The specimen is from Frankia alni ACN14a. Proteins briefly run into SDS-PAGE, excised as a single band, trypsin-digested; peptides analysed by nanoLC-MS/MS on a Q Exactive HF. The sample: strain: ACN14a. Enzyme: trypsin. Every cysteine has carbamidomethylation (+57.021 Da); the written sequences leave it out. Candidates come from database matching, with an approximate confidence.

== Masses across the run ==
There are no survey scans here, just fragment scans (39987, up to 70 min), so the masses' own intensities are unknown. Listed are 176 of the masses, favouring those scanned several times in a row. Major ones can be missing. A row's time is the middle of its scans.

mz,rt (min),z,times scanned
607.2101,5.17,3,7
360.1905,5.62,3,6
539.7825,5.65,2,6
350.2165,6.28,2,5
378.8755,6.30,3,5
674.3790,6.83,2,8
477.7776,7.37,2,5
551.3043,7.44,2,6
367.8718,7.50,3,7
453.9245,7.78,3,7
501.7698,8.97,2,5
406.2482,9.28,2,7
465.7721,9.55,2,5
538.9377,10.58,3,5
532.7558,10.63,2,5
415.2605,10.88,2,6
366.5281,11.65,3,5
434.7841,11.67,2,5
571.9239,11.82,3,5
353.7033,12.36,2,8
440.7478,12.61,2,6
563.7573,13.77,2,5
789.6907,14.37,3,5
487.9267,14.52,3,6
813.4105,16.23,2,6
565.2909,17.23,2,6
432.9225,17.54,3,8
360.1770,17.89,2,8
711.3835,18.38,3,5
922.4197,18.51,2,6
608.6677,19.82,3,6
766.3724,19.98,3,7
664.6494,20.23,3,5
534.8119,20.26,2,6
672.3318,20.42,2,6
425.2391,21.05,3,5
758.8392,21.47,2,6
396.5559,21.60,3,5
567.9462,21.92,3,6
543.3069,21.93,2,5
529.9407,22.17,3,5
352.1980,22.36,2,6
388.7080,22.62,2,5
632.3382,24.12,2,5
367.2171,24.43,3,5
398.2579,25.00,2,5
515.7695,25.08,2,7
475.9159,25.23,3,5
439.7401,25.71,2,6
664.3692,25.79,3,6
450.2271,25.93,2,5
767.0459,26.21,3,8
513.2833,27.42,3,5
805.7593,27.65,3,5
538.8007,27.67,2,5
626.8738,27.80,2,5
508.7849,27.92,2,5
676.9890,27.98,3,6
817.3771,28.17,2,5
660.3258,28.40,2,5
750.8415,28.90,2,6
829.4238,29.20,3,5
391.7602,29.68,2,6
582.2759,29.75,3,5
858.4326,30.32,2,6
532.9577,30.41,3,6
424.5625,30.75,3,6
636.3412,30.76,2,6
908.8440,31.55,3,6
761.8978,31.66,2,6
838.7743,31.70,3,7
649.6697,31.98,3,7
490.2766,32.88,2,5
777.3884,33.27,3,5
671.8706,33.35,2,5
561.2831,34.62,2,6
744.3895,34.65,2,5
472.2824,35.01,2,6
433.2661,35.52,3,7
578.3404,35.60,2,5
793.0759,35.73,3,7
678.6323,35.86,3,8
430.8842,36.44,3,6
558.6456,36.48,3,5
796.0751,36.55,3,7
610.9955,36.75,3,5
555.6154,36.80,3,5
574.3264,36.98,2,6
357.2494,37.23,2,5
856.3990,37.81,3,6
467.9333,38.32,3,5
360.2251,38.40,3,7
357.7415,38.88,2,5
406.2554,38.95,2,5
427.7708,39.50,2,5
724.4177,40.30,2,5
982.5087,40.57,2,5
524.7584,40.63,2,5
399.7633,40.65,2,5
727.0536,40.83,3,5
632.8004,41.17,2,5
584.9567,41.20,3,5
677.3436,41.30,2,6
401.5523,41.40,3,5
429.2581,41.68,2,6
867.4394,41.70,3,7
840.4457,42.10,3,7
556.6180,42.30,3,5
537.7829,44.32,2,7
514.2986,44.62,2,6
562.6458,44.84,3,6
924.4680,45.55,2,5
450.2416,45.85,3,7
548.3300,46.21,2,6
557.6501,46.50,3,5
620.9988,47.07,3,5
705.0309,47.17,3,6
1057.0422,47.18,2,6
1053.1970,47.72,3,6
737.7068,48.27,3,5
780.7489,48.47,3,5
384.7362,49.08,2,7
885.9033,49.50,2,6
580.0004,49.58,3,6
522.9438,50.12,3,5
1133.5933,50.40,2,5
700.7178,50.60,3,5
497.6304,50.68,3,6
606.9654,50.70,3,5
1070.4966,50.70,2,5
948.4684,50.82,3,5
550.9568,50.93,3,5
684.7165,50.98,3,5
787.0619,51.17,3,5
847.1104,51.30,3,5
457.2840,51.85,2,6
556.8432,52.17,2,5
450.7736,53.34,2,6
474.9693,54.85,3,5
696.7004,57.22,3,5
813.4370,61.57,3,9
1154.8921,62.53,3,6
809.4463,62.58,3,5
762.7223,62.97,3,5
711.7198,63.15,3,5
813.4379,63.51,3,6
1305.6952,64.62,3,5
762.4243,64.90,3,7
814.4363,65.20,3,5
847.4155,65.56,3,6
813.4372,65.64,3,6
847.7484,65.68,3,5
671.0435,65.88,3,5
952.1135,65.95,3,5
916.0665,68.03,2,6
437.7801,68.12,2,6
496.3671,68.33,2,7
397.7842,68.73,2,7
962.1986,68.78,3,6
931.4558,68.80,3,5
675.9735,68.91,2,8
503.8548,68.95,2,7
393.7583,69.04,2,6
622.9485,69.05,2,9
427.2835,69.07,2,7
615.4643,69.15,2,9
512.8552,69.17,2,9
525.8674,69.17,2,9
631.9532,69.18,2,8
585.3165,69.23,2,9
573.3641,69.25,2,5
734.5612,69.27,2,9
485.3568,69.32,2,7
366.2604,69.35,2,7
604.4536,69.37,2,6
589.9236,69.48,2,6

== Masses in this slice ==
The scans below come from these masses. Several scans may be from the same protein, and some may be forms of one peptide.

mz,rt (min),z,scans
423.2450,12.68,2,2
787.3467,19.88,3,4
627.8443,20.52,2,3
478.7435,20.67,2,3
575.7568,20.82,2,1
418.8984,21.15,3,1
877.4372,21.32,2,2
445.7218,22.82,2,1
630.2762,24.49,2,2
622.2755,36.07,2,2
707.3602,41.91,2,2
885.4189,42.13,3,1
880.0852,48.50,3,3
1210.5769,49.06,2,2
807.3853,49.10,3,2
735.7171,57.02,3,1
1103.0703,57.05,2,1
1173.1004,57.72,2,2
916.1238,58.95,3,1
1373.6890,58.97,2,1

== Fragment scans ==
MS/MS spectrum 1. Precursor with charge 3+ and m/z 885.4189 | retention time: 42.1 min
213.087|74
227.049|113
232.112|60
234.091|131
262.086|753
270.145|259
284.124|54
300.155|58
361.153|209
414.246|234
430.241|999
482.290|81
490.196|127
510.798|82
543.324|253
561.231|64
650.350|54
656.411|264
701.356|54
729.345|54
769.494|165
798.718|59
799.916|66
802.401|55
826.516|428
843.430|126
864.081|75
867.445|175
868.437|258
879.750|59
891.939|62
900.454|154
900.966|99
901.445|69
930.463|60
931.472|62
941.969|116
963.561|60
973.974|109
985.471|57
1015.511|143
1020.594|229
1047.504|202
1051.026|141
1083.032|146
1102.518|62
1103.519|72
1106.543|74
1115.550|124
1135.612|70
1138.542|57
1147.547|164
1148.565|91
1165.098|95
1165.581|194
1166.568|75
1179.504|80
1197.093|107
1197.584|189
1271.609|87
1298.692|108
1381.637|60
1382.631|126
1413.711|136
Candidate peptides:
1) TCVEAFM(ox)NSGKDYDGHGLLIPTGR, probability 99%
Fragment annotation: 430.241 -> y4; 543.324 -> y5; 656.411 -> y6; 769.494 -> y7; 826.516 -> y8; 963.561 -> y9; 482.290 -> y9 2+; 1020.594 -> y10; 510.798 -> y10 2+; 1135.612 -> y11; 1298.692 -> y12; 1413.711 -> y13; 799.916 -> y15 2+; 843.430 -> y16 2+; 900.454 -> y17 2+; 973.974 -> y18 2+; 1047.504 -> y19 2+; 1083.032 -> y20 2+; 1147.547 -> y21 2+; 1197.093 -> y22 2+; 262.086 -> b2; 361.153 -> b3; 490.196 -> b4; 561.231 -> b5; 891.939 -> y17-NH3 2+; 941.969 -> y18-CH4SO 2+; 1015.511 -> y19-CH4SO 2+; 1051.026 -> y20-CH4SO 2+; 1115.550 -> y21-CH4SO 2+; 1138.542 -> y21-H2O 2+; 234.091 -> a2; 864.081 -> p-CH4SO 3+; 879.750 -> p-NH3 3+; 300.155 -> internal-VEA; 1197.584 -> y22 2+ isotope
Probable co-eluting peptide: WRPELADPAETDPAGDGATATDPAAR [z=3] - 414.246 -> y4; 701.356 -> y7; 802.401 -> y8; 868.437 -> b7; 930.463 -> y10; 1102.518 -> y12; 1381.637 -> b12

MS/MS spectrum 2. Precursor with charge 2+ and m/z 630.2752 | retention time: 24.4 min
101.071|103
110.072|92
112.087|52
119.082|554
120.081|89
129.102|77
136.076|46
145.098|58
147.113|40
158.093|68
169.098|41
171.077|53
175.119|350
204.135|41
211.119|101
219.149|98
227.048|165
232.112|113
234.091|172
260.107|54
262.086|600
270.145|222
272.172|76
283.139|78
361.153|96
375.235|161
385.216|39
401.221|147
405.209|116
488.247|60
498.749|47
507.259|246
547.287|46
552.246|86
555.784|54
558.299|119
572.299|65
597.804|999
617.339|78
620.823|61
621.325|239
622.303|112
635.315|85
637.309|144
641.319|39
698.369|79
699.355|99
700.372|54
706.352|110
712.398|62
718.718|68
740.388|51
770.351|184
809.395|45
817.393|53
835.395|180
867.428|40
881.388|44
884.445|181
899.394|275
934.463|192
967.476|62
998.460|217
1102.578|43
Candidate peptides:
1) TCVEAFM(ox)NSGK, probability 99%
Fragment annotation: 147.113 -> y1; 204.135 -> y2; 405.209 -> y4; 552.246 -> y5; 770.351 -> y7; 899.394 -> y8; 998.460 -> y9; 262.086 -> b2; 361.153 -> b3; 129.102 -> y1-H2O; 488.247 -> y5-CH4SO; 635.315 -> y6-CH4SO; 706.352 -> y7-CH4SO; 835.395 -> y8-CH4SO; 881.388 -> y8-H2O; 934.463 -> y9-CH4SO; 234.091 -> a2; 120.081 -> immonium F

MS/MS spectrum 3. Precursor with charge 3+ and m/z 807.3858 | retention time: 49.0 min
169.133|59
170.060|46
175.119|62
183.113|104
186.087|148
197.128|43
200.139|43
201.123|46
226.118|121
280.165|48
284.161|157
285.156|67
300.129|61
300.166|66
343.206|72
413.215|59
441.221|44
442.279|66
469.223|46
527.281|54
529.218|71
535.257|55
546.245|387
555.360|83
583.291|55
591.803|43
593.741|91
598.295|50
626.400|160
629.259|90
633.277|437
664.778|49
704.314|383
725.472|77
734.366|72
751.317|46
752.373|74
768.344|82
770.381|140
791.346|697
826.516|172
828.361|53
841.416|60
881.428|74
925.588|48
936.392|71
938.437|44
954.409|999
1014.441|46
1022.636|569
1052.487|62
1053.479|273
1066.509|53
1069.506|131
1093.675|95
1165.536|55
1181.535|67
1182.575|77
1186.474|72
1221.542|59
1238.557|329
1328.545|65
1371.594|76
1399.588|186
Candidate peptides:
1) VTTPQGWANNIGQVYSASPNCR, probability 99%
Fragment annotation: 175.119 -> y1; 546.245 -> y4; 633.277 -> y5; 704.314 -> y6; 791.346 -> y7; 954.409 -> y8; 1053.479 -> y9; 1181.535 -> y10; 1238.557 -> y11; 201.123 -> b2; 527.281 -> b5; 770.381 -> b7; 841.416 -> b8; 1069.506 -> b10; 529.218 -> y4-NH3; 936.392 -> y8-H2O; 1221.542 -> y11-NH3; 183.113 -> b2-H2O; 284.161 -> b3-H2O; 752.373 -> b7-H2O; 938.437 -> b9-NH3; 1052.487 -> b10-NH3; 186.087 -> internal-QG; 226.118 -> internal-PQ; 285.156 -> internal-NIG; 300.129 -> internal-ANN; 413.215 -> internal-ANNI
Probable co-eluting peptide: WRPDDSAGEGDAAAPVTVALVPAR [z=3] - 343.206 -> y3; 442.279 -> y4; 555.360 -> y5; 626.400 -> y6; 725.472 -> y7; 826.516 -> y8; 828.361 -> b7; 925.588 -> y9; 1022.636 -> y10; 1093.675 -> y11; 1186.474 -> b11; 1328.545 -> b13; 1399.588 -> b14

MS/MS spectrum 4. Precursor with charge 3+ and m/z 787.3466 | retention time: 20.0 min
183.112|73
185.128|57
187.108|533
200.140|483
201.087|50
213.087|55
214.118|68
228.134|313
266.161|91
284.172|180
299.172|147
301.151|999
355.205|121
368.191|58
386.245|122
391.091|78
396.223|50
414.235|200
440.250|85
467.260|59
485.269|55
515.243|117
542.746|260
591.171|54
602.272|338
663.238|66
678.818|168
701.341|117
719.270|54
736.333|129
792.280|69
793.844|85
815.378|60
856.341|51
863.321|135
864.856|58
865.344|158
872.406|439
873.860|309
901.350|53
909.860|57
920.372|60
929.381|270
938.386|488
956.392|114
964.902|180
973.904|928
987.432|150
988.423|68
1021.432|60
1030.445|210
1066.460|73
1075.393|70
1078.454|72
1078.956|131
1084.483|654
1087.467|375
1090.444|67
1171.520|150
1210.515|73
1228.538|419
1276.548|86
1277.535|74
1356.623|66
Candidate peptides:
1) SVNLAECDDKGSPDGNVSCAHK, probability 99%
Fragment annotation: 284.172 -> y2; 515.243 -> y4; 602.272 -> y5; 701.341 -> y6; 815.378 -> y7; 872.406 -> y8; 987.432 -> y9; 1084.483 -> y10; 542.746 -> y10 2+; 1171.520 -> y11; 1228.538 -> y12; 1356.623 -> y13; 678.818 -> y13 2+; 736.333 -> y14 2+; 793.844 -> y15 2+; 873.860 -> y16 2+; 938.386 -> y17 2+; 973.904 -> y18 2+; 1030.445 -> y19 2+; 1087.467 -> y20 2+; 187.108 -> b2; 301.151 -> b3; 414.235 -> b4; 485.269 -> b5; 1276.548 -> b12; 266.161 -> y2-H2O; 864.856 -> y16-H2O 2+; 865.344 -> y16-NH3 2+; 929.381 -> y17-H2O 2+; 964.902 -> y18-H2O 2+; 1021.432 -> y19-H2O 2+; 1078.454 -> y20-H2O 2+; 1078.956 -> y20-NH3 2+; 396.223 -> b4-H2O; 467.260 -> b5-H2O; 185.128 -> internal-LA; 200.140 -> internal-NL-CO; 201.087 -> internal-AE; 213.087 -> internal-PD; 214.118 -> internal-VN; 228.134 -> internal-NL; 299.172 -> internal-NLA; 391.091 -> internal-CDD

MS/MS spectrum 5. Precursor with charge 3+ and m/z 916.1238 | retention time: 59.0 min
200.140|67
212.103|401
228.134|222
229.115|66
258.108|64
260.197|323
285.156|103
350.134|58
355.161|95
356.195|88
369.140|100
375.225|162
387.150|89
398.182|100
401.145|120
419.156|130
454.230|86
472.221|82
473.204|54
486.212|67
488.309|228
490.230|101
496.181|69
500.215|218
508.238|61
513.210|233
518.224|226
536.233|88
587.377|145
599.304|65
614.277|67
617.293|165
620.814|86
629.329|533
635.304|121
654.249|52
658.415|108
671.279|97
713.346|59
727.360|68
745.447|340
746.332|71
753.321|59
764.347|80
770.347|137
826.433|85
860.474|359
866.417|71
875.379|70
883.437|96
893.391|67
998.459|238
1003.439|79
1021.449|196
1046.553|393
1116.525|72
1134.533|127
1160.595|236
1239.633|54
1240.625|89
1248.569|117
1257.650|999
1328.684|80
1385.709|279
Candidate peptides:
1) EGYSVVEEQINLGAPNWDSAVLDLK, probability 99%
Fragment annotation: 260.197 -> y2; 375.225 -> y3; 488.309 -> y4; 587.377 -> y5; 658.415 -> y6; 745.447 -> y7; 860.474 -> y8; 1046.553 -> y9; 1160.595 -> y10; 1257.650 -> y11; 629.329 -> y11 2+; 1328.684 -> y12; 1385.709 -> y13; 350.134 -> b3; 536.233 -> b5; 635.304 -> b6; 764.347 -> b7; 893.391 -> b8; 1021.449 -> b9; 1134.533 -> b10; 1248.569 -> b11; 1239.633 -> y11-H2O; 1240.625 -> y11-NH3; 620.814 -> y11-NH3 2+; 419.156 -> b4-H2O; 518.224 -> b5-H2O; 617.293 -> b6-H2O; 746.332 -> b7-H2O; 875.379 -> b8-H2O; 1003.439 -> b9-H2O; 1116.525 -> b10-H2O; 508.238 -> a5; 200.140 -> internal-IN-CO; 212.103 -> internal-PN; 228.134 -> internal-IN; 258.108 -> internal-EQ; 285.156 -> internal-NLG; 356.195 -> internal-QIN; 369.140 -> internal-EEQ-H2O; 387.150 -> internal-EEQ; 398.182 -> internal-PNW; 513.210 -> internal-PNWD; 671.279 -> internal-PNWDSA

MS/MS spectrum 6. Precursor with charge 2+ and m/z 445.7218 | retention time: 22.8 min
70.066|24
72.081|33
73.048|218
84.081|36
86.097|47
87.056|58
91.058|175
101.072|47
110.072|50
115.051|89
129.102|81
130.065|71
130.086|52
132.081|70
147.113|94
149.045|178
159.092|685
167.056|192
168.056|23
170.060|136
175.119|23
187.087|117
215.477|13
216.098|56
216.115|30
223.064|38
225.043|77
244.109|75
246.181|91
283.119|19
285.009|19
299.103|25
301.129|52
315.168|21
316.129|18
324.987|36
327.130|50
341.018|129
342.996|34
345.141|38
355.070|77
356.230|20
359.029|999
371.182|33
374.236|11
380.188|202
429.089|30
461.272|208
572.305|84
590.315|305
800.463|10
Candidate peptides:
1) GGWESQVK, probability 99%
Fragment annotation: 147.113 -> y1; 246.181 -> y2; 374.236 -> y3; 461.272 -> y4; 590.315 -> y5; 115.051 -> b2; 301.129 -> b3; 129.102 -> y1-H2O; 130.086 -> y1-NH3; 356.230 -> y3-H2O; 572.305 -> y5-H2O; 380.188 -> y6-NH3 2+; 283.119 -> b3-H2O; 87.056 -> a2; 315.168 -> internal-SQV; 327.130 -> internal-ESQ-H2O; 345.141 -> internal-ESQ; 72.081 -> immonium V; 84.081 -> immonium K-NH3; 101.072 -> immonium Q; 159.092 -> immonium W

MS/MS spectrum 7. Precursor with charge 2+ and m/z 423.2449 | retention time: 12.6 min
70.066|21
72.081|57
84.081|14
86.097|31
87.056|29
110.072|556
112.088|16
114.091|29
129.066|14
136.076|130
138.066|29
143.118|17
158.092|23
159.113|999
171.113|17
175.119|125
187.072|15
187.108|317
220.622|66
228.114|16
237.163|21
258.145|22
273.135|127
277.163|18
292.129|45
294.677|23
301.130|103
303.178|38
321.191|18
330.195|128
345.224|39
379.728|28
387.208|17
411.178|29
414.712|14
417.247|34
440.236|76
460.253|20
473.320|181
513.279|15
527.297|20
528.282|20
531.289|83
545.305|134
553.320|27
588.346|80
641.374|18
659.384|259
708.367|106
Candidate peptides:
1) SVADGLRK, probability 98%
Fragment annotation: 473.320 -> y4; 237.163 -> y4 2+; 588.346 -> y5; 294.677 -> y5 2+; 659.384 -> y6; 330.195 -> y6 2+; 379.728 -> y7 2+; 187.108 -> b2; 258.145 -> b3; 641.374 -> y6-H2O; 321.191 -> y6-H2O 2+; 159.113 -> a2; 143.118 -> internal-VA-CO; 171.113 -> internal-VA; 187.072 -> internal-AD; 72.081 -> immonium V; 84.081 -> immonium K-NH3; 86.097 -> immonium L/I; 112.088 -> immonium R-NH3

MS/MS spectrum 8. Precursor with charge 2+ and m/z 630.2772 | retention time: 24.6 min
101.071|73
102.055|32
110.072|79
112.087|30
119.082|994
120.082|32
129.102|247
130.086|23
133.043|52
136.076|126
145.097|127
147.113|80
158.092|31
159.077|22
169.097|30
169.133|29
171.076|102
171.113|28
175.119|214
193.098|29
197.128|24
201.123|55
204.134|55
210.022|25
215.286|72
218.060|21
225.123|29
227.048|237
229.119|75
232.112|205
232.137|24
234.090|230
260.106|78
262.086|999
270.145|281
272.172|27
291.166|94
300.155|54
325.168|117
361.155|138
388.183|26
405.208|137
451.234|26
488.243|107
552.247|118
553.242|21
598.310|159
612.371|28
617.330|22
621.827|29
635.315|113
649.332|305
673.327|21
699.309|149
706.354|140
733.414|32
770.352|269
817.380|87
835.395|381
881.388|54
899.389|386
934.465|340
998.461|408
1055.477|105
The same precursor as scan 2 and at about the same time. Recurring here: scan 2's b3, y1, y2, y4, y5, y7, y8 and y9.
Candidate peptides:
1) TCVEAFM(ox)NSGK, probability 90%
Fragment annotation: 147.113 -> y1; 204.134 -> y2; 291.166 -> y3; 405.208 -> y4; 552.247 -> y5; 699.309 -> y6; 770.352 -> y7; 899.389 -> y8; 998.461 -> y9; 262.086 -> b2; 361.155 -> b3; 129.102 -> y1-H2O; 130.086 -> y1-NH3; 388.183 -> y4-NH3; 488.243 -> y5-CH4SO; 635.315 -> y6-CH4SO; 706.354 -> y7-CH4SO; 835.395 -> y8-CH4SO; 881.388 -> y8-H2O; 934.465 -> y9-CH4SO; 234.090 -> a2; 300.155 -> internal-VEA; 102.055 -> immonium E; 120.082 -> immonium F; 133.043 -> immonium C(cam)

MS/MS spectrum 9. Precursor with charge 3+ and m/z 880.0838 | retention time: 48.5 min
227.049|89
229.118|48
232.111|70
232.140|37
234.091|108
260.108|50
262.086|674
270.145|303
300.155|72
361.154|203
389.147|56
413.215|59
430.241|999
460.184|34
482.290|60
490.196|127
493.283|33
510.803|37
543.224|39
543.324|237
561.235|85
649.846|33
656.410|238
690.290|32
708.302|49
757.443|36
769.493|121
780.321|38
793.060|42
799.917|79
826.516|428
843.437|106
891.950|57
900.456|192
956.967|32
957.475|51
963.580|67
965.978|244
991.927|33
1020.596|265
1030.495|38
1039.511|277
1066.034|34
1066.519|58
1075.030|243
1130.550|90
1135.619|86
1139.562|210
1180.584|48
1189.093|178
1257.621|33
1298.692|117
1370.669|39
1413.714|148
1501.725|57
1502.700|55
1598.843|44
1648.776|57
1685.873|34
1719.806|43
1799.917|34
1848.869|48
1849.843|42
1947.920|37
Compared with scan 1, the neutral mass is about 16.01 Da lighter. Shared peaks include that scan's y10, y10 2+, y11, y12, y13, y15 2+, y16 2+ and y17 2+. Shifted by that mass, divided by the ion's charge: scan 1's y18 2+ to 965.978, y19 2+ to 1039.511, y20 2+ to 1075.030, y21 2+ to 1139.562, y22 2+ to 1189.093.
Candidate peptides:
1) TCVEAFMNSGKDYDGHGLLIPTGR, probability 99%
Fragment annotation: 232.140 -> y2; 430.241 -> y4; 543.324 -> y5; 656.410 -> y6; 769.493 -> y7; 826.516 -> y8; 963.580 -> y9; 482.290 -> y9 2+; 1020.596 -> y10; 510.803 -> y10 2+; 1135.619 -> y11; 1298.692 -> y12; 649.846 -> y12 2+; 1413.714 -> y13; 1598.843 -> y15; 799.917 -> y15 2+; 1685.873 -> y16; 843.437 -> y16 2+; 1799.917 -> y17; 900.456 -> y17 2+; 965.978 -> y18 2+; 1039.511 -> y19 2+; 1075.030 -> y20 2+; 1139.562 -> y21 2+; 1189.093 -> y22 2+; 793.060 -> y22 3+; 262.086 -> b2; 361.154 -> b3; 490.196 -> b4; 561.235 -> b5; 708.302 -> b6; 991.927 -> b18 2+; 413.215 -> y4-NH3; 891.950 -> y17-NH3 2+; 956.967 -> y18-H2O 2+; 1066.034 -> y20-H2O 2+; 1066.519 -> y20-NH3 2+; 1130.550 -> y21-H2O 2+; 1180.584 -> y22-NH3 2+; 543.224 -> b5-H2O; 690.290 -> b6-H2O; 234.091 -> a2; 229.118 -> internal-VE; 232.111 -> internal-CV-CO; 260.108 -> internal-CV; 300.155 -> internal-VEA; 389.147 -> internal-CVE; 460.184 -> internal-CVEA; 957.475 -> y18-H2O 2+ isotope

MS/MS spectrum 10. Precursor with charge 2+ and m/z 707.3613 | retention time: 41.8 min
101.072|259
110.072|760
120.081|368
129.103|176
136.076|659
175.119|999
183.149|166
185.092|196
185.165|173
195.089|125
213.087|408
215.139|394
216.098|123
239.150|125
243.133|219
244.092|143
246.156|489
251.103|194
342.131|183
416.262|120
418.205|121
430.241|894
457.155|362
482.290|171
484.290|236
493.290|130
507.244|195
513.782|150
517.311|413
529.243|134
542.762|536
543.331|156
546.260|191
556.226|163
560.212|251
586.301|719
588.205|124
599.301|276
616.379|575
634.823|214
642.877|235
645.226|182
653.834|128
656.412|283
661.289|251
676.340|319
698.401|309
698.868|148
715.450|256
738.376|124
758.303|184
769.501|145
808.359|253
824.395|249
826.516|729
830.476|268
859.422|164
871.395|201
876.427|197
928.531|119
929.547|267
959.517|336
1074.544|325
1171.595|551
Relative to scan 9, the neutral mass is about 1224.52 Da lighter. The peaks in common include scan 9's y4, y5, y6, y7, y8 and y9 2+.
Candidate peptides:
1) DYDGHGLLIPTGR, probability 98%
Fragment annotation: 175.119 -> y1; 430.241 -> y4; 543.331 -> y5; 656.412 -> y6; 769.501 -> y7; 826.516 -> y8; 482.290 -> y9 2+; 588.205 -> b5; 645.226 -> b6; 871.395 -> b8; 251.103 -> a2; 560.212 -> a5; 110.072 -> immonium H; 136.076 -> immonium Y
Probable co-eluting peptide: LEPDEDVVTAAVR [z=2] - 243.133 -> b2; 416.262 -> y4; 517.311 -> y5; 616.379 -> y6; 715.450 -> y7; 830.476 -> y8; 959.517 -> y9; 1074.544 -> y10; 1171.595 -> y11

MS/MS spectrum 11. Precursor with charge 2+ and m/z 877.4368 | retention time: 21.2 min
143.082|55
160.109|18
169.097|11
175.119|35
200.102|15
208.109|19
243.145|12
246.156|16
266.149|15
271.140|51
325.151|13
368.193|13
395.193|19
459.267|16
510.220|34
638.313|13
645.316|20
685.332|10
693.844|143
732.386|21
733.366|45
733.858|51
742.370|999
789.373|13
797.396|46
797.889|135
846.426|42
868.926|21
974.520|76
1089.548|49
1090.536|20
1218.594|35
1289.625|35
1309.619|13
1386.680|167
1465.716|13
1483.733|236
Candidate peptides:
1) AAQPPAEDKNCLNVAR, probability 99%
Fragment annotation: 175.119 -> y1; 246.156 -> y2; 459.267 -> y4; 732.386 -> y6; 846.426 -> y7; 974.520 -> y8; 1089.548 -> y9; 1218.594 -> y10; 1289.625 -> y11; 645.316 -> y11 2+; 1386.680 -> y12; 693.844 -> y12 2+; 1483.733 -> y13; 742.370 -> y13 2+; 143.082 -> b2; 271.140 -> b3; 368.193 -> b4; 685.332 -> y12-NH3 2+; 1465.716 -> y13-H2O; 733.366 -> y13-H2O 2+; 733.858 -> y13-NH3 2+; 797.396 -> y14-H2O 2+; 797.889 -> y14-NH3 2+; 243.145 -> a3; 868.926 -> p-NH3 2+; 169.097 -> internal-PA; 200.102 -> internal-AQ; 266.149 -> internal-PPA; 395.193 -> internal-PPAE; 510.220 -> internal-PPAED; 638.313 -> internal-PPAEDK

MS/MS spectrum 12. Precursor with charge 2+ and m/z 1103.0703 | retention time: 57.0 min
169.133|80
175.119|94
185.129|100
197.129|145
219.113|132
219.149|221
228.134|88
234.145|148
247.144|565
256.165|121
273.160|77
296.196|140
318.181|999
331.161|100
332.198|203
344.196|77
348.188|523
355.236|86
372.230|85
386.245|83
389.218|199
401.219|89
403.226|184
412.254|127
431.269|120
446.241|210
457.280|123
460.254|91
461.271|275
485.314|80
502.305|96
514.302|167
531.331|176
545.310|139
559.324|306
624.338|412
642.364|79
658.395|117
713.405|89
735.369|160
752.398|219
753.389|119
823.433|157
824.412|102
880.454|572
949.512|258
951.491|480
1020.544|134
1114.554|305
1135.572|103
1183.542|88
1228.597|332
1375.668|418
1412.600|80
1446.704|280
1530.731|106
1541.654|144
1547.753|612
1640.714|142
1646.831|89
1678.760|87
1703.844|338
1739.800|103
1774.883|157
Candidate peptides:
1) VFALAGVTAFNYAGAQYINSK, probability 99%
Fragment annotation: 234.145 -> y2; 348.188 -> y3; 461.271 -> y4; 624.338 -> y5; 752.398 -> y6; 823.433 -> y7; 880.454 -> y8; 951.491 -> y9; 1114.554 -> y10; 1228.597 -> y11; 1375.668 -> y12; 1446.704 -> y13; 1547.753 -> y14; 1646.831 -> y15; 1703.844 -> y16; 1774.883 -> y17; 247.144 -> b2; 318.181 -> b3; 431.269 -> b4; 502.305 -> b5; 559.324 -> b6; 658.395 -> b7; 331.161 -> y3-NH3; 735.369 -> y6-NH3; 1530.731 -> y14-NH3; 219.149 -> a2; 531.331 -> a6; 185.129 -> internal-AL; 219.113 -> internal-FA; 228.134 -> internal-IN; 256.165 -> internal-ALA; 332.198 -> internal-FAL

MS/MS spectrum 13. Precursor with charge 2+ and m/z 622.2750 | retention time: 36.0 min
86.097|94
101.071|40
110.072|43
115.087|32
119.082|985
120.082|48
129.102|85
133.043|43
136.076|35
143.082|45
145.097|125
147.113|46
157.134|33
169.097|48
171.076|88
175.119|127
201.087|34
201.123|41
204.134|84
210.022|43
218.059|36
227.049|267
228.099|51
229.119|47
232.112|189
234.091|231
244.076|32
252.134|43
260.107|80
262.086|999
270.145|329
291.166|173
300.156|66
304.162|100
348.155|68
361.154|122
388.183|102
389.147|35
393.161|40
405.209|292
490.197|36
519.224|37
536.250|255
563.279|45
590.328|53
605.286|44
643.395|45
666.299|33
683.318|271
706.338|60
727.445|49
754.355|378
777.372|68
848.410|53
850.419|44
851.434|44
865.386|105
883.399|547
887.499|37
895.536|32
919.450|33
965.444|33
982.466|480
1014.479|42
Relative to scan 2, this peptide measures about 16.00 Da lighter. The peaks in common include that scan's b2, b3, y1, y2 and y4. Shifted by that mass: that scan's y5 to 536.250, y7 to 754.355, y8 to 883.399, y9 to 982.466.
Candidate peptides:
1) TCVEAFMNSGK, probability 99%
Fragment annotation: 147.113 -> y1; 204.134 -> y2; 291.166 -> y3; 405.209 -> y4; 536.250 -> y5; 683.318 -> y6; 754.355 -> y7; 883.399 -> y8; 982.466 -> y9; 262.086 -> b2; 361.154 -> b3; 490.197 -> b4; 129.102 -> y1-H2O; 388.183 -> y4-NH3; 519.224 -> y5-NH3; 666.299 -> y6-NH3; 865.386 -> y8-H2O; 965.444 -> y9-NH3; 244.076 -> b2-H2O; 234.091 -> a2; 201.087 -> internal-EA; 201.123 -> internal-VE-CO; 229.119 -> internal-VE; 232.112 -> internal-CV-CO; 260.107 -> internal-CV; 300.156 -> internal-VEA; 348.155 -> internal-EAF; 389.147 -> internal-CVE; 393.161 -> internal-FMN; 120.082 -> immonium F; 133.043 -> immonium C(cam)

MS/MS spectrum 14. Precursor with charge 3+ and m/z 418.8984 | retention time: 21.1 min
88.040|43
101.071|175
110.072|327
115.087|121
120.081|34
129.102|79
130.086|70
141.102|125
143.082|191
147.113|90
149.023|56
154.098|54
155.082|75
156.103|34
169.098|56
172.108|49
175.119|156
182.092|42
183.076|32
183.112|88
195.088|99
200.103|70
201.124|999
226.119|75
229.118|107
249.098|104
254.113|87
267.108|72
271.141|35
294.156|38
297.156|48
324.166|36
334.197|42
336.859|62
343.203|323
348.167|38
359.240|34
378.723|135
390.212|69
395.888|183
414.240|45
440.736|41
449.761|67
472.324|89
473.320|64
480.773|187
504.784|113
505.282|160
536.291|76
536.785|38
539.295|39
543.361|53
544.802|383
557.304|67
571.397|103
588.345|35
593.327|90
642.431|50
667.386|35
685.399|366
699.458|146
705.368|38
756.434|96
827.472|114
Candidate peptides:
1) DLQAAAPDRVAK, probability 99%
Fragment annotation: 147.113 -> y1; 473.320 -> y4; 588.345 -> y5; 685.399 -> y6; 343.203 -> y6 2+; 756.434 -> y7; 378.723 -> y7 2+; 827.472 -> y8; 414.240 -> y8 2+; 449.761 -> y9 2+; 229.118 -> b2; 129.102 -> y1-H2O; 130.086 -> y1-NH3; 667.386 -> y6-H2O; 334.197 -> y6-H2O 2+; 504.784 -> y10-H2O 2+; 88.040 -> a1; 201.124 -> a2; 115.087 -> internal-AA-CO; 141.102 -> internal-AP-CO; 143.082 -> internal-AA; 169.098 -> internal-AP; 172.108 -> internal-QA-CO; 200.103 -> internal-QA; 271.141 -> internal-QAA; 539.295 -> internal-PDRVA; 101.071 -> immonium Q

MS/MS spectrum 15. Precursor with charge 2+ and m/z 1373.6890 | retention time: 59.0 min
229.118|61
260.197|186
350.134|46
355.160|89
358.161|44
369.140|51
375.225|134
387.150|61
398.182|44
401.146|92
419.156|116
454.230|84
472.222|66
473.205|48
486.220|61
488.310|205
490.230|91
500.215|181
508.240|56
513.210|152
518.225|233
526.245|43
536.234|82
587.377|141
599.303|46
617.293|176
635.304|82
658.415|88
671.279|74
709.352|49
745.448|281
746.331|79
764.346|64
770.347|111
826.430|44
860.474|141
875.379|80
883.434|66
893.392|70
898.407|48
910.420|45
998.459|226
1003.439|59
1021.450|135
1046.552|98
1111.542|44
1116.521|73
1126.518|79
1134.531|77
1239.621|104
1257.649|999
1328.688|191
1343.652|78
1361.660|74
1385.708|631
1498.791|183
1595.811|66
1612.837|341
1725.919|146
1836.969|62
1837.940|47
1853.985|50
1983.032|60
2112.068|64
Same neutral mass as scan 5, at another charge and at about the same time. Shared peaks include that scan's y5, y6, y7, y8, y9, y11, y12 and y13.
Candidate peptides:
1) EGYSVVEEQINLGAPNWDSAVLDLK, probability 99%
Fragment annotation: 260.197 -> y2; 375.225 -> y3; 488.310 -> y4; 587.377 -> y5; 658.415 -> y6; 745.448 -> y7; 860.474 -> y8; 1046.552 -> y9; 1257.649 -> y11; 1328.688 -> y12; 1385.708 -> y13; 1498.791 -> y14; 1612.837 -> y15; 1725.919 -> y16; 1853.985 -> y17; 1983.032 -> y18; 2112.068 -> y19; 350.134 -> b3; 536.234 -> b5; 635.304 -> b6; 764.346 -> b7; 893.392 -> b8; 1021.450 -> b9; 1134.531 -> b10; 1361.660 -> b12; 1595.811 -> y15-NH3; 419.156 -> b4-H2O; 518.225 -> b5-H2O; 617.293 -> b6-H2O; 746.331 -> b7-H2O; 875.379 -> b8-H2O; 1003.439 -> b9-H2O; 1116.521 -> b10-H2O; 1343.652 -> b12-H2O; 508.240 -> a5; 229.118 -> internal-VE; 358.161 -> internal-VEE; 369.140 -> internal-EEQ-H2O; 387.150 -> internal-EEQ; 398.182 -> internal-PNW; 486.220 -> internal-VEEQ; 513.210 -> internal-PNWD; 671.279 -> internal-PNWDSA

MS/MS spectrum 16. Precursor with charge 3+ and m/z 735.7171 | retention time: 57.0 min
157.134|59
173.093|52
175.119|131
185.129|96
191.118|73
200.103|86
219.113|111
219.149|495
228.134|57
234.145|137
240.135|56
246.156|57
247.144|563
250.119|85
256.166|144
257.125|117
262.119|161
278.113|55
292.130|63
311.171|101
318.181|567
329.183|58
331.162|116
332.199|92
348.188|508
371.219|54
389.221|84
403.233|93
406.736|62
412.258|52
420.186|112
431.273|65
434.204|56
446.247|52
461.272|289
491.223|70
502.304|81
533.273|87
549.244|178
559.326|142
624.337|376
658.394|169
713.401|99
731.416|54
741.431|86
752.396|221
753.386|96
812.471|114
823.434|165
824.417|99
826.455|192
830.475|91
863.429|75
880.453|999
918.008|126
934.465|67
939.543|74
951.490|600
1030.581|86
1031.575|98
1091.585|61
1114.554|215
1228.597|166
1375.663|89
The same neutral mass as scan 12, at another charge and at about the same time. Recurring here: that scan's y5, y6, y7, y8, y9, y10, y11 and y12.
Candidate peptides:
1) VFALAGVTAFNYAGAQYINSK, probability 99%
Fragment annotation: 234.145 -> y2; 348.188 -> y3; 461.272 -> y4; 624.337 -> y5; 752.396 -> y6; 823.434 -> y7; 880.453 -> y8; 951.490 -> y9; 1114.554 -> y10; 1228.597 -> y11; 1375.663 -> y12; 247.144 -> b2; 318.181 -> b3; 502.304 -> b5; 559.326 -> b6; 658.394 -> b7; 830.475 -> b9; 1091.585 -> b11; 331.162 -> y3-NH3; 863.429 -> y8-NH3; 934.465 -> y9-NH3; 741.431 -> b8-H2O; 812.471 -> b9-H2O; 219.149 -> a2; 157.134 -> internal-AL-CO; 173.093 -> internal-TA; 185.129 -> internal-AL; 200.103 -> internal-AQ; 228.134 -> internal-IN; 250.119 -> internal-NY-CO; 256.166 -> internal-ALA; 257.125 -> internal-GAQ; 262.119 -> internal-FN; 278.113 -> internal-NY; 292.130 -> internal-QY; 329.183 -> internal-AGVT; 332.199 -> internal-FAL; 403.233 -> internal-FALA; 420.186 -> internal-GAQY
Probable co-eluting peptide: AFGTGVLPAWLPSR [z=2] - 175.119 -> y1; 219.113 -> b2; 434.204 -> b5; 533.273 -> b6; 826.455 -> y7; 939.543 -> y8

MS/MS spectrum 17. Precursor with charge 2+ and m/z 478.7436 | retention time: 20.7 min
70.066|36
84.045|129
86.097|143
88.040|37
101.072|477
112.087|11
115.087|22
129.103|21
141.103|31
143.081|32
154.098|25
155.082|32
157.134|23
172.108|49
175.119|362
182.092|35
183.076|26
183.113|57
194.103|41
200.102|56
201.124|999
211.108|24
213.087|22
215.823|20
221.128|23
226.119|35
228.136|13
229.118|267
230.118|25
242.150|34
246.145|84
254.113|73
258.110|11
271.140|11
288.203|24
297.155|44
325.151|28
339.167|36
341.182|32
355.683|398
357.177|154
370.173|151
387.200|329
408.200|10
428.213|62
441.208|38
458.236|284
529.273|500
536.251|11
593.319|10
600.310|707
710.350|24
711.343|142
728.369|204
Against scan 14, this peptide measures about 298.20 Da lighter. The peaks in common include scan 14's b2. Moved by the same mass: that scan's y4 to 175.119 (y1 here), y6 to 387.200 (y3 here), y7 to 458.236 (y4 here), y8 to 529.273 (y5 here).
Candidate peptides:
1) DLQAAAPDR, probability 99%
Fragment annotation: 175.119 -> y1; 387.200 -> y3; 458.236 -> y4; 529.273 -> y5; 600.310 -> y6; 728.369 -> y7; 229.118 -> b2; 357.177 -> b3; 428.213 -> b4; 370.173 -> y3-NH3; 441.208 -> y4-NH3; 711.343 -> y7-NH3; 355.683 -> y7-H2O 2+; 211.108 -> b2-H2O; 339.167 -> b3-H2O; 88.040 -> a1; 201.124 -> a2; 115.087 -> internal-AA-CO; 143.081 -> internal-AA; 172.108 -> internal-QA-CO; 200.102 -> internal-QA; 213.087 -> internal-PD; 242.150 -> internal-LQ; 271.140 -> internal-QAA; 70.066 -> immonium P; 84.045 -> immonium Q-NH3; 86.097 -> immonium L/I; 101.072 -> immonium Q; 112.087 -> immonium R-NH3

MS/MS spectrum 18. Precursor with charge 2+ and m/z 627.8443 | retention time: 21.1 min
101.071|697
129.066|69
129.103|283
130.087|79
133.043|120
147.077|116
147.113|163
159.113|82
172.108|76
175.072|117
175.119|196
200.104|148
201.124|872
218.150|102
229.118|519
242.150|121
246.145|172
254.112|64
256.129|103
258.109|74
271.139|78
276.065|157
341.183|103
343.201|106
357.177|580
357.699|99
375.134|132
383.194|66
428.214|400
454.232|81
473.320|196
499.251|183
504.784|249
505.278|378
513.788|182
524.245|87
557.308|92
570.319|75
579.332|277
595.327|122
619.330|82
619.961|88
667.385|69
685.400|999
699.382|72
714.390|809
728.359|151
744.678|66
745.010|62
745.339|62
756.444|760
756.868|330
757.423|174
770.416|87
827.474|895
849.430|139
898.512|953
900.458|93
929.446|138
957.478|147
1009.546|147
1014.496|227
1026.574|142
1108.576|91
Same neutral mass as scan 14, in a different charge state and at about the same time. Recurring here: that scan's b2, y1, y4, y6, y6 2+, y7 and y8.
Candidate peptides:
1) DLQAAAPDRVAK, probability 99%
Fragment annotation: 147.113 -> y1; 218.150 -> y2; 473.320 -> y4; 685.400 -> y6; 343.201 -> y6 2+; 756.444 -> y7; 827.474 -> y8; 898.512 -> y9; 1026.574 -> y10; 513.788 -> y10 2+; 229.118 -> b2; 357.177 -> b3; 428.214 -> b4; 499.251 -> b5; 1108.576 -> b11; 129.103 -> y1-H2O; 130.087 -> y1-NH3; 667.385 -> y6-H2O; 1009.546 -> y10-NH3; 504.784 -> y10-H2O 2+; 505.278 -> y10-NH3 2+; 201.124 -> a2; 619.330 -> p-NH3 2+; 172.108 -> internal-QA-CO; 200.104 -> internal-QA; 271.139 -> internal-QAA; 101.071 -> immonium Q
Probable co-eluting peptide: AGLGGGEPAATGAAR [z=2] - 129.066 -> b2; 175.119 -> y1; 242.150 -> b3; 714.390 -> y8; 900.458 -> y10; 957.478 -> y11; 1014.496 -> y12

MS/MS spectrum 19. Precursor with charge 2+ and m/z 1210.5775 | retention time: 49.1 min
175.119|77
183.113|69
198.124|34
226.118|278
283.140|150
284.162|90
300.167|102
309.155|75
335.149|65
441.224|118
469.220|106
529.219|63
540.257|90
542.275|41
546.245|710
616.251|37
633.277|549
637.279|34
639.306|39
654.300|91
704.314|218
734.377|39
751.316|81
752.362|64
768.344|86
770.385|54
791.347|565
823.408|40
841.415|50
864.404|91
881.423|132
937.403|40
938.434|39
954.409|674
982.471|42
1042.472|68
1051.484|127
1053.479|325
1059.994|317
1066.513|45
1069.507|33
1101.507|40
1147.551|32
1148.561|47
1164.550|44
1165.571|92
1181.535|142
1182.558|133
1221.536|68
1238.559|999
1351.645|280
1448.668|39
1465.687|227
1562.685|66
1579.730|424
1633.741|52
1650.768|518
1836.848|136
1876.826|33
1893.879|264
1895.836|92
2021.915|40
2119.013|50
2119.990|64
Same neutral mass as scan 3, in a different charge state and at about the same time. Shared peaks include scan 3's y4, y5, y6, y7, y8, y9, y10 and y11.
Candidate peptides:
1) VTTPQGWANNIGQVYSASPNCR, probability 99%
Fragment annotation: 175.119 -> y1; 335.149 -> y2; 546.245 -> y4; 633.277 -> y5; 704.314 -> y6; 791.347 -> y7; 954.409 -> y8; 1053.479 -> y9; 1181.535 -> y10; 1238.559 -> y11; 1351.645 -> y12; 1465.687 -> y13; 1579.730 -> y14; 1650.768 -> y15; 1836.848 -> y16; 1893.879 -> y17; 2021.915 -> y18; 1059.994 -> y19 2+; 770.385 -> b7; 841.415 -> b8; 1069.507 -> b10; 529.219 -> y4-NH3; 616.251 -> y5-NH3; 1221.536 -> y11-NH3; 1448.668 -> y13-NH3; 1633.741 -> y15-NH3; 1876.826 -> y17-NH3; 1101.507 -> y20-H2O 2+; 183.113 -> b2-H2O; 284.162 -> b3-H2O; 823.408 -> b8-H2O; 938.434 -> b9-NH3; 1165.571 -> b11-NH3; 198.124 -> internal-PQ-CO; 226.118 -> internal-PQ; 283.140 -> internal-PQG; 469.220 -> internal-PQGW; 540.257 -> internal-PQGWA; 654.300 -> internal-PQGWAN

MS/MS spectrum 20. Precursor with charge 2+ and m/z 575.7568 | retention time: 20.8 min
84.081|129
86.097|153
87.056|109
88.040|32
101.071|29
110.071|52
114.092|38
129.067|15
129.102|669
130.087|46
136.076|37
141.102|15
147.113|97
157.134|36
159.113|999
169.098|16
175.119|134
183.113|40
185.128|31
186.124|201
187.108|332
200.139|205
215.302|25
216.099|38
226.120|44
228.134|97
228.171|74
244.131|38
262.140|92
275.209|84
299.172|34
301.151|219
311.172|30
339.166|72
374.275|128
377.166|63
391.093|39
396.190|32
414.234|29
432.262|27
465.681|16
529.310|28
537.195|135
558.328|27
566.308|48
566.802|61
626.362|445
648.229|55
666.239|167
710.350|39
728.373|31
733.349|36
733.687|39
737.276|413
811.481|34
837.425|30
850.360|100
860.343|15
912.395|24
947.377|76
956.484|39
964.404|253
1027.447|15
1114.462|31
Against scan 4, the neutral mass is about 1209.52 Da lighter. Shared peaks include that scan's b2, b3 and b4.
Candidate peptides:
1) SVNLAECDDK, probability 99%
Fragment annotation: 147.113 -> y1; 262.140 -> y2; 377.166 -> y3; 537.195 -> y4; 666.239 -> y5; 737.276 -> y6; 850.360 -> y7; 964.404 -> y8; 187.108 -> b2; 301.151 -> b3; 414.234 -> b4; 129.102 -> y1-H2O; 130.087 -> y1-NH3; 244.131 -> y2-H2O; 648.229 -> y5-H2O; 947.377 -> y8-NH3; 169.098 -> b2-H2O; 159.113 -> a2; 157.134 -> internal-LA-CO; 185.128 -> internal-LA; 200.139 -> internal-NL-CO; 228.134 -> internal-NL; 299.172 -> internal-NLA; 391.093 -> internal-CDD; 84.081 -> immonium K-NH3; 86.097 -> immonium L/I; 87.056 -> immonium N; 88.040 -> immonium D

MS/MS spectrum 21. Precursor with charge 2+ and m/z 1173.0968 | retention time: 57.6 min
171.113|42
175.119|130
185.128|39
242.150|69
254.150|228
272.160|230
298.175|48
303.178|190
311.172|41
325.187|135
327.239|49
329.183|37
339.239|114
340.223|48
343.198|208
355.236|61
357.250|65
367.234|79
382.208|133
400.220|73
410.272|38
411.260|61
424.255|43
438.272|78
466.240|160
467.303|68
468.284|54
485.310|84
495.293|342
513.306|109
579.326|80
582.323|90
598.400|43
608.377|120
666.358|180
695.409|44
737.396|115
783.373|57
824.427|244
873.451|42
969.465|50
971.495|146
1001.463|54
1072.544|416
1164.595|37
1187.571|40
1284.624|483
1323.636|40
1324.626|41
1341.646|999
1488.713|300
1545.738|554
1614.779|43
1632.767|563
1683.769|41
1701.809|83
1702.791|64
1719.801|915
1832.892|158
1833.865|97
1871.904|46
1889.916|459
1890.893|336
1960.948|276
Candidate peptides:
1) IGTIAGLSSGFGPDTFSASLYGAR, probability 99%
Fragment annotation: 175.119 -> y1; 303.178 -> y3; 466.240 -> y4; 579.326 -> y5; 666.358 -> y6; 737.396 -> y7; 824.427 -> y8; 971.495 -> y9; 1072.544 -> y10; 1187.571 -> y11; 1284.624 -> y12; 1341.646 -> y13; 1488.713 -> y14; 1545.738 -> y15; 1632.767 -> y16; 1719.801 -> y17; 1832.892 -> y18; 1889.916 -> y19; 1960.948 -> y20; 171.113 -> b2; 272.160 -> b3; 513.306 -> b6; 1323.636 -> y13-H2O; 1324.626 -> y13-NH3; 1871.904 -> y19-H2O; 254.150 -> b3-H2O; 367.234 -> b4-H2O; 438.272 -> b5-H2O; 495.293 -> b6-H2O; 608.377 -> b7-H2O; 695.409 -> b8-H2O; 485.310 -> a6; 185.128 -> internal-IA; 242.150 -> internal-IAG; 329.183 -> internal-AGLS; 343.198 -> internal-GTIA; 355.236 -> internal-IAGL

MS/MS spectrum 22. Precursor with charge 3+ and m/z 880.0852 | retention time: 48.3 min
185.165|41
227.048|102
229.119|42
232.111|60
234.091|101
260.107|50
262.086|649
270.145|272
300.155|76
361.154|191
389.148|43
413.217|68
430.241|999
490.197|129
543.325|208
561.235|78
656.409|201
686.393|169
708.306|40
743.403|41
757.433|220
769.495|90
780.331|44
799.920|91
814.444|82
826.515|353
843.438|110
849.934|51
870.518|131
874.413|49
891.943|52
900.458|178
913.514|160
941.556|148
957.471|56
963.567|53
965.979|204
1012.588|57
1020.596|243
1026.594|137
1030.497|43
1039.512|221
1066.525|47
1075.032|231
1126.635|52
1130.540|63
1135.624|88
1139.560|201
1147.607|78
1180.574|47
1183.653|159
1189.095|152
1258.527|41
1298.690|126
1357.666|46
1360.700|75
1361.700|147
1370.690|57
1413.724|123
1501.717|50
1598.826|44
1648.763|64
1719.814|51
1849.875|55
Same precursor as scan 9 and at about the same time. Recurring here: scan 9's y15 2+, y16 2+, y17 2+, y18 2+, y19 2+, y20 2+, y21 2+ and y22 2+.
Candidate peptides:
1) TCVEAFMNSGKDYDGHGLLIPTGR, probability 99%
Fragment annotation: 430.241 -> y4; 543.325 -> y5; 656.409 -> y6; 769.495 -> y7; 826.515 -> y8; 963.567 -> y9; 1020.596 -> y10; 1135.624 -> y11; 1298.690 -> y12; 1413.724 -> y13; 1598.826 -> y15; 799.920 -> y15 2+; 843.438 -> y16 2+; 900.458 -> y17 2+; 965.979 -> y18 2+; 1039.512 -> y19 2+; 1075.032 -> y20 2+; 1139.560 -> y21 2+; 1189.095 -> y22 2+; 262.086 -> b2; 361.154 -> b3; 490.197 -> b4; 561.235 -> b5; 708.306 -> b6; 413.217 -> y4-NH3; 891.943 -> y17-NH3 2+; 957.471 -> y18-NH3 2+; 1030.497 -> y19-H2O 2+; 1066.525 -> y20-NH3 2+; 1130.540 -> y21-H2O 2+; 1180.574 -> y22-NH3 2+; 234.091 -> a2; 874.413 -> p-NH3 3+; 229.119 -> internal-VE; 232.111 -> internal-CV-CO; 260.107 -> internal-CV; 300.155 -> internal-VEA; 389.148 -> internal-CVE
Probable co-eluting peptide: VTRGETVAVIGCGGVGNAAIAGAAIAGAR [z=3] - 686.393 -> y8; 743.403 -> b7; 757.433 -> y9; 814.444 -> b8; 870.518 -> y10; 913.514 -> b9; 941.556 -> y11; 1012.588 -> y12; 1026.594 -> b10; 1126.635 -> y13; 1183.653 -> y14

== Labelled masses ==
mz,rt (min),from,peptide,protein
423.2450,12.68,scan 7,SVADGLRK,Leu/Ile/Val/Thr-binding protein putative signal peptide (Q0RQN5)
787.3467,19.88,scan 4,SVNLAECDDKGSPDGNVSCAHK,Leu/Ile/Val/Thr-binding protein putative signal peptide (Q0RQN5)
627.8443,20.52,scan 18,DLQAAAPDRVAK,Leu/Ile/Val/Thr-binding protein putative signal peptide (Q0RQN5)
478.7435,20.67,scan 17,DLQAAAPDR,Leu/Ile/Val/Thr-binding protein putative signal peptide (Q0RQN5)
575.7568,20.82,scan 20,SVNLAECDDK,Leu/Ile/Val/Thr-binding protein putative signal peptide (Q0RQN5)
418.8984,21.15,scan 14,DLQAAAPDRVAK,Leu/Ile/Val/Thr-binding protein putative signal peptide (Q0RQN5)
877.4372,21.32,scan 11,AAQPPAEDKNCLNVAR,Leu/Ile/Val/Thr-binding protein putative signal peptide (Q0RQN5)
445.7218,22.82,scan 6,GGWESQVK,Leu/Ile/Val/Thr-binding protein putative signal peptide (Q0RQN5)
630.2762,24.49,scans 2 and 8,TCVEAFM(ox)NSGK,Leu/Ile/Val/Thr-binding protein putative signal peptide (Q0RQN5)
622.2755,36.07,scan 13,TCVEAFMNSGK,Leu/Ile/Val/Thr-binding protein putative signal peptide (Q0RQN5)
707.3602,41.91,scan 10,DYDGHGLLIPTGR,Leu/Ile/Val/Thr-binding protein putative signal peptide (Q0RQN5)
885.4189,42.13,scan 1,TCVEAFM(ox)NSGKDYDGHGLLIPTGR,Leu/Ile/Val/Thr-binding protein putative signal peptide (Q0RQN5)
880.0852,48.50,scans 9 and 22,TCVEAFMNSGKDYDGHGLLIPTGR,Leu/Ile/Val/Thr-binding protein putative signal peptide (Q0RQN5)
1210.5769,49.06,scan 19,VTTPQGWANNIGQVYSASPNCR,Leu/Ile/Val/Thr-binding protein putative signal peptide (Q0RQN5)
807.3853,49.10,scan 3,VTTPQGWANNIGQVYSASPNCR,Leu/Ile/Val/Thr-binding protein putative signal peptide (Q0RQN5)
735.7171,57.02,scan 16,VFALAGVTAFNYAGAQYINSK,Leu/Ile/Val/Thr-binding protein putative signal peptide (Q0RQN5)
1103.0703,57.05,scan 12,VFALAGVTAFNYAGAQYINSK,Leu/Ile/Val/Thr-binding protein putative signal peptide (Q0RQN5)
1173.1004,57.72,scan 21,IGTIAGLSSGFGPDTFSASLYGAR,Leu/Ile/Val/Thr-binding protein putative signal peptide (Q0RQN5)
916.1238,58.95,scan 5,EGYSVVEEQINLGAPNWDSAVLDLK,Leu/Ile/Val/Thr-binding protein putative signal peptide (Q0RQN5)
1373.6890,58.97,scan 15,EGYSVVEEQINLGAPNWDSAVLDLK,Leu/Ile/Val/Thr-binding protein putative signal peptide (Q0RQN5)

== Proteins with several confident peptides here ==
- Scans 1, 2, 3, 4, 5, 6, 7, 8, 9, 10, 11, 12, 13, 14, 15, 16, 17, 18, 19, 20, 21 and 22: 14 peptides of Leu/Ile/Val/Thr-binding protein putative signal peptide (FRAAL1482, Q0RQN5). These scans cover residues 56-79, 95-116, 123-143, 219-251, 285-306, 332-343, 372-395, 400-415 and 425-432 of its 449 residues.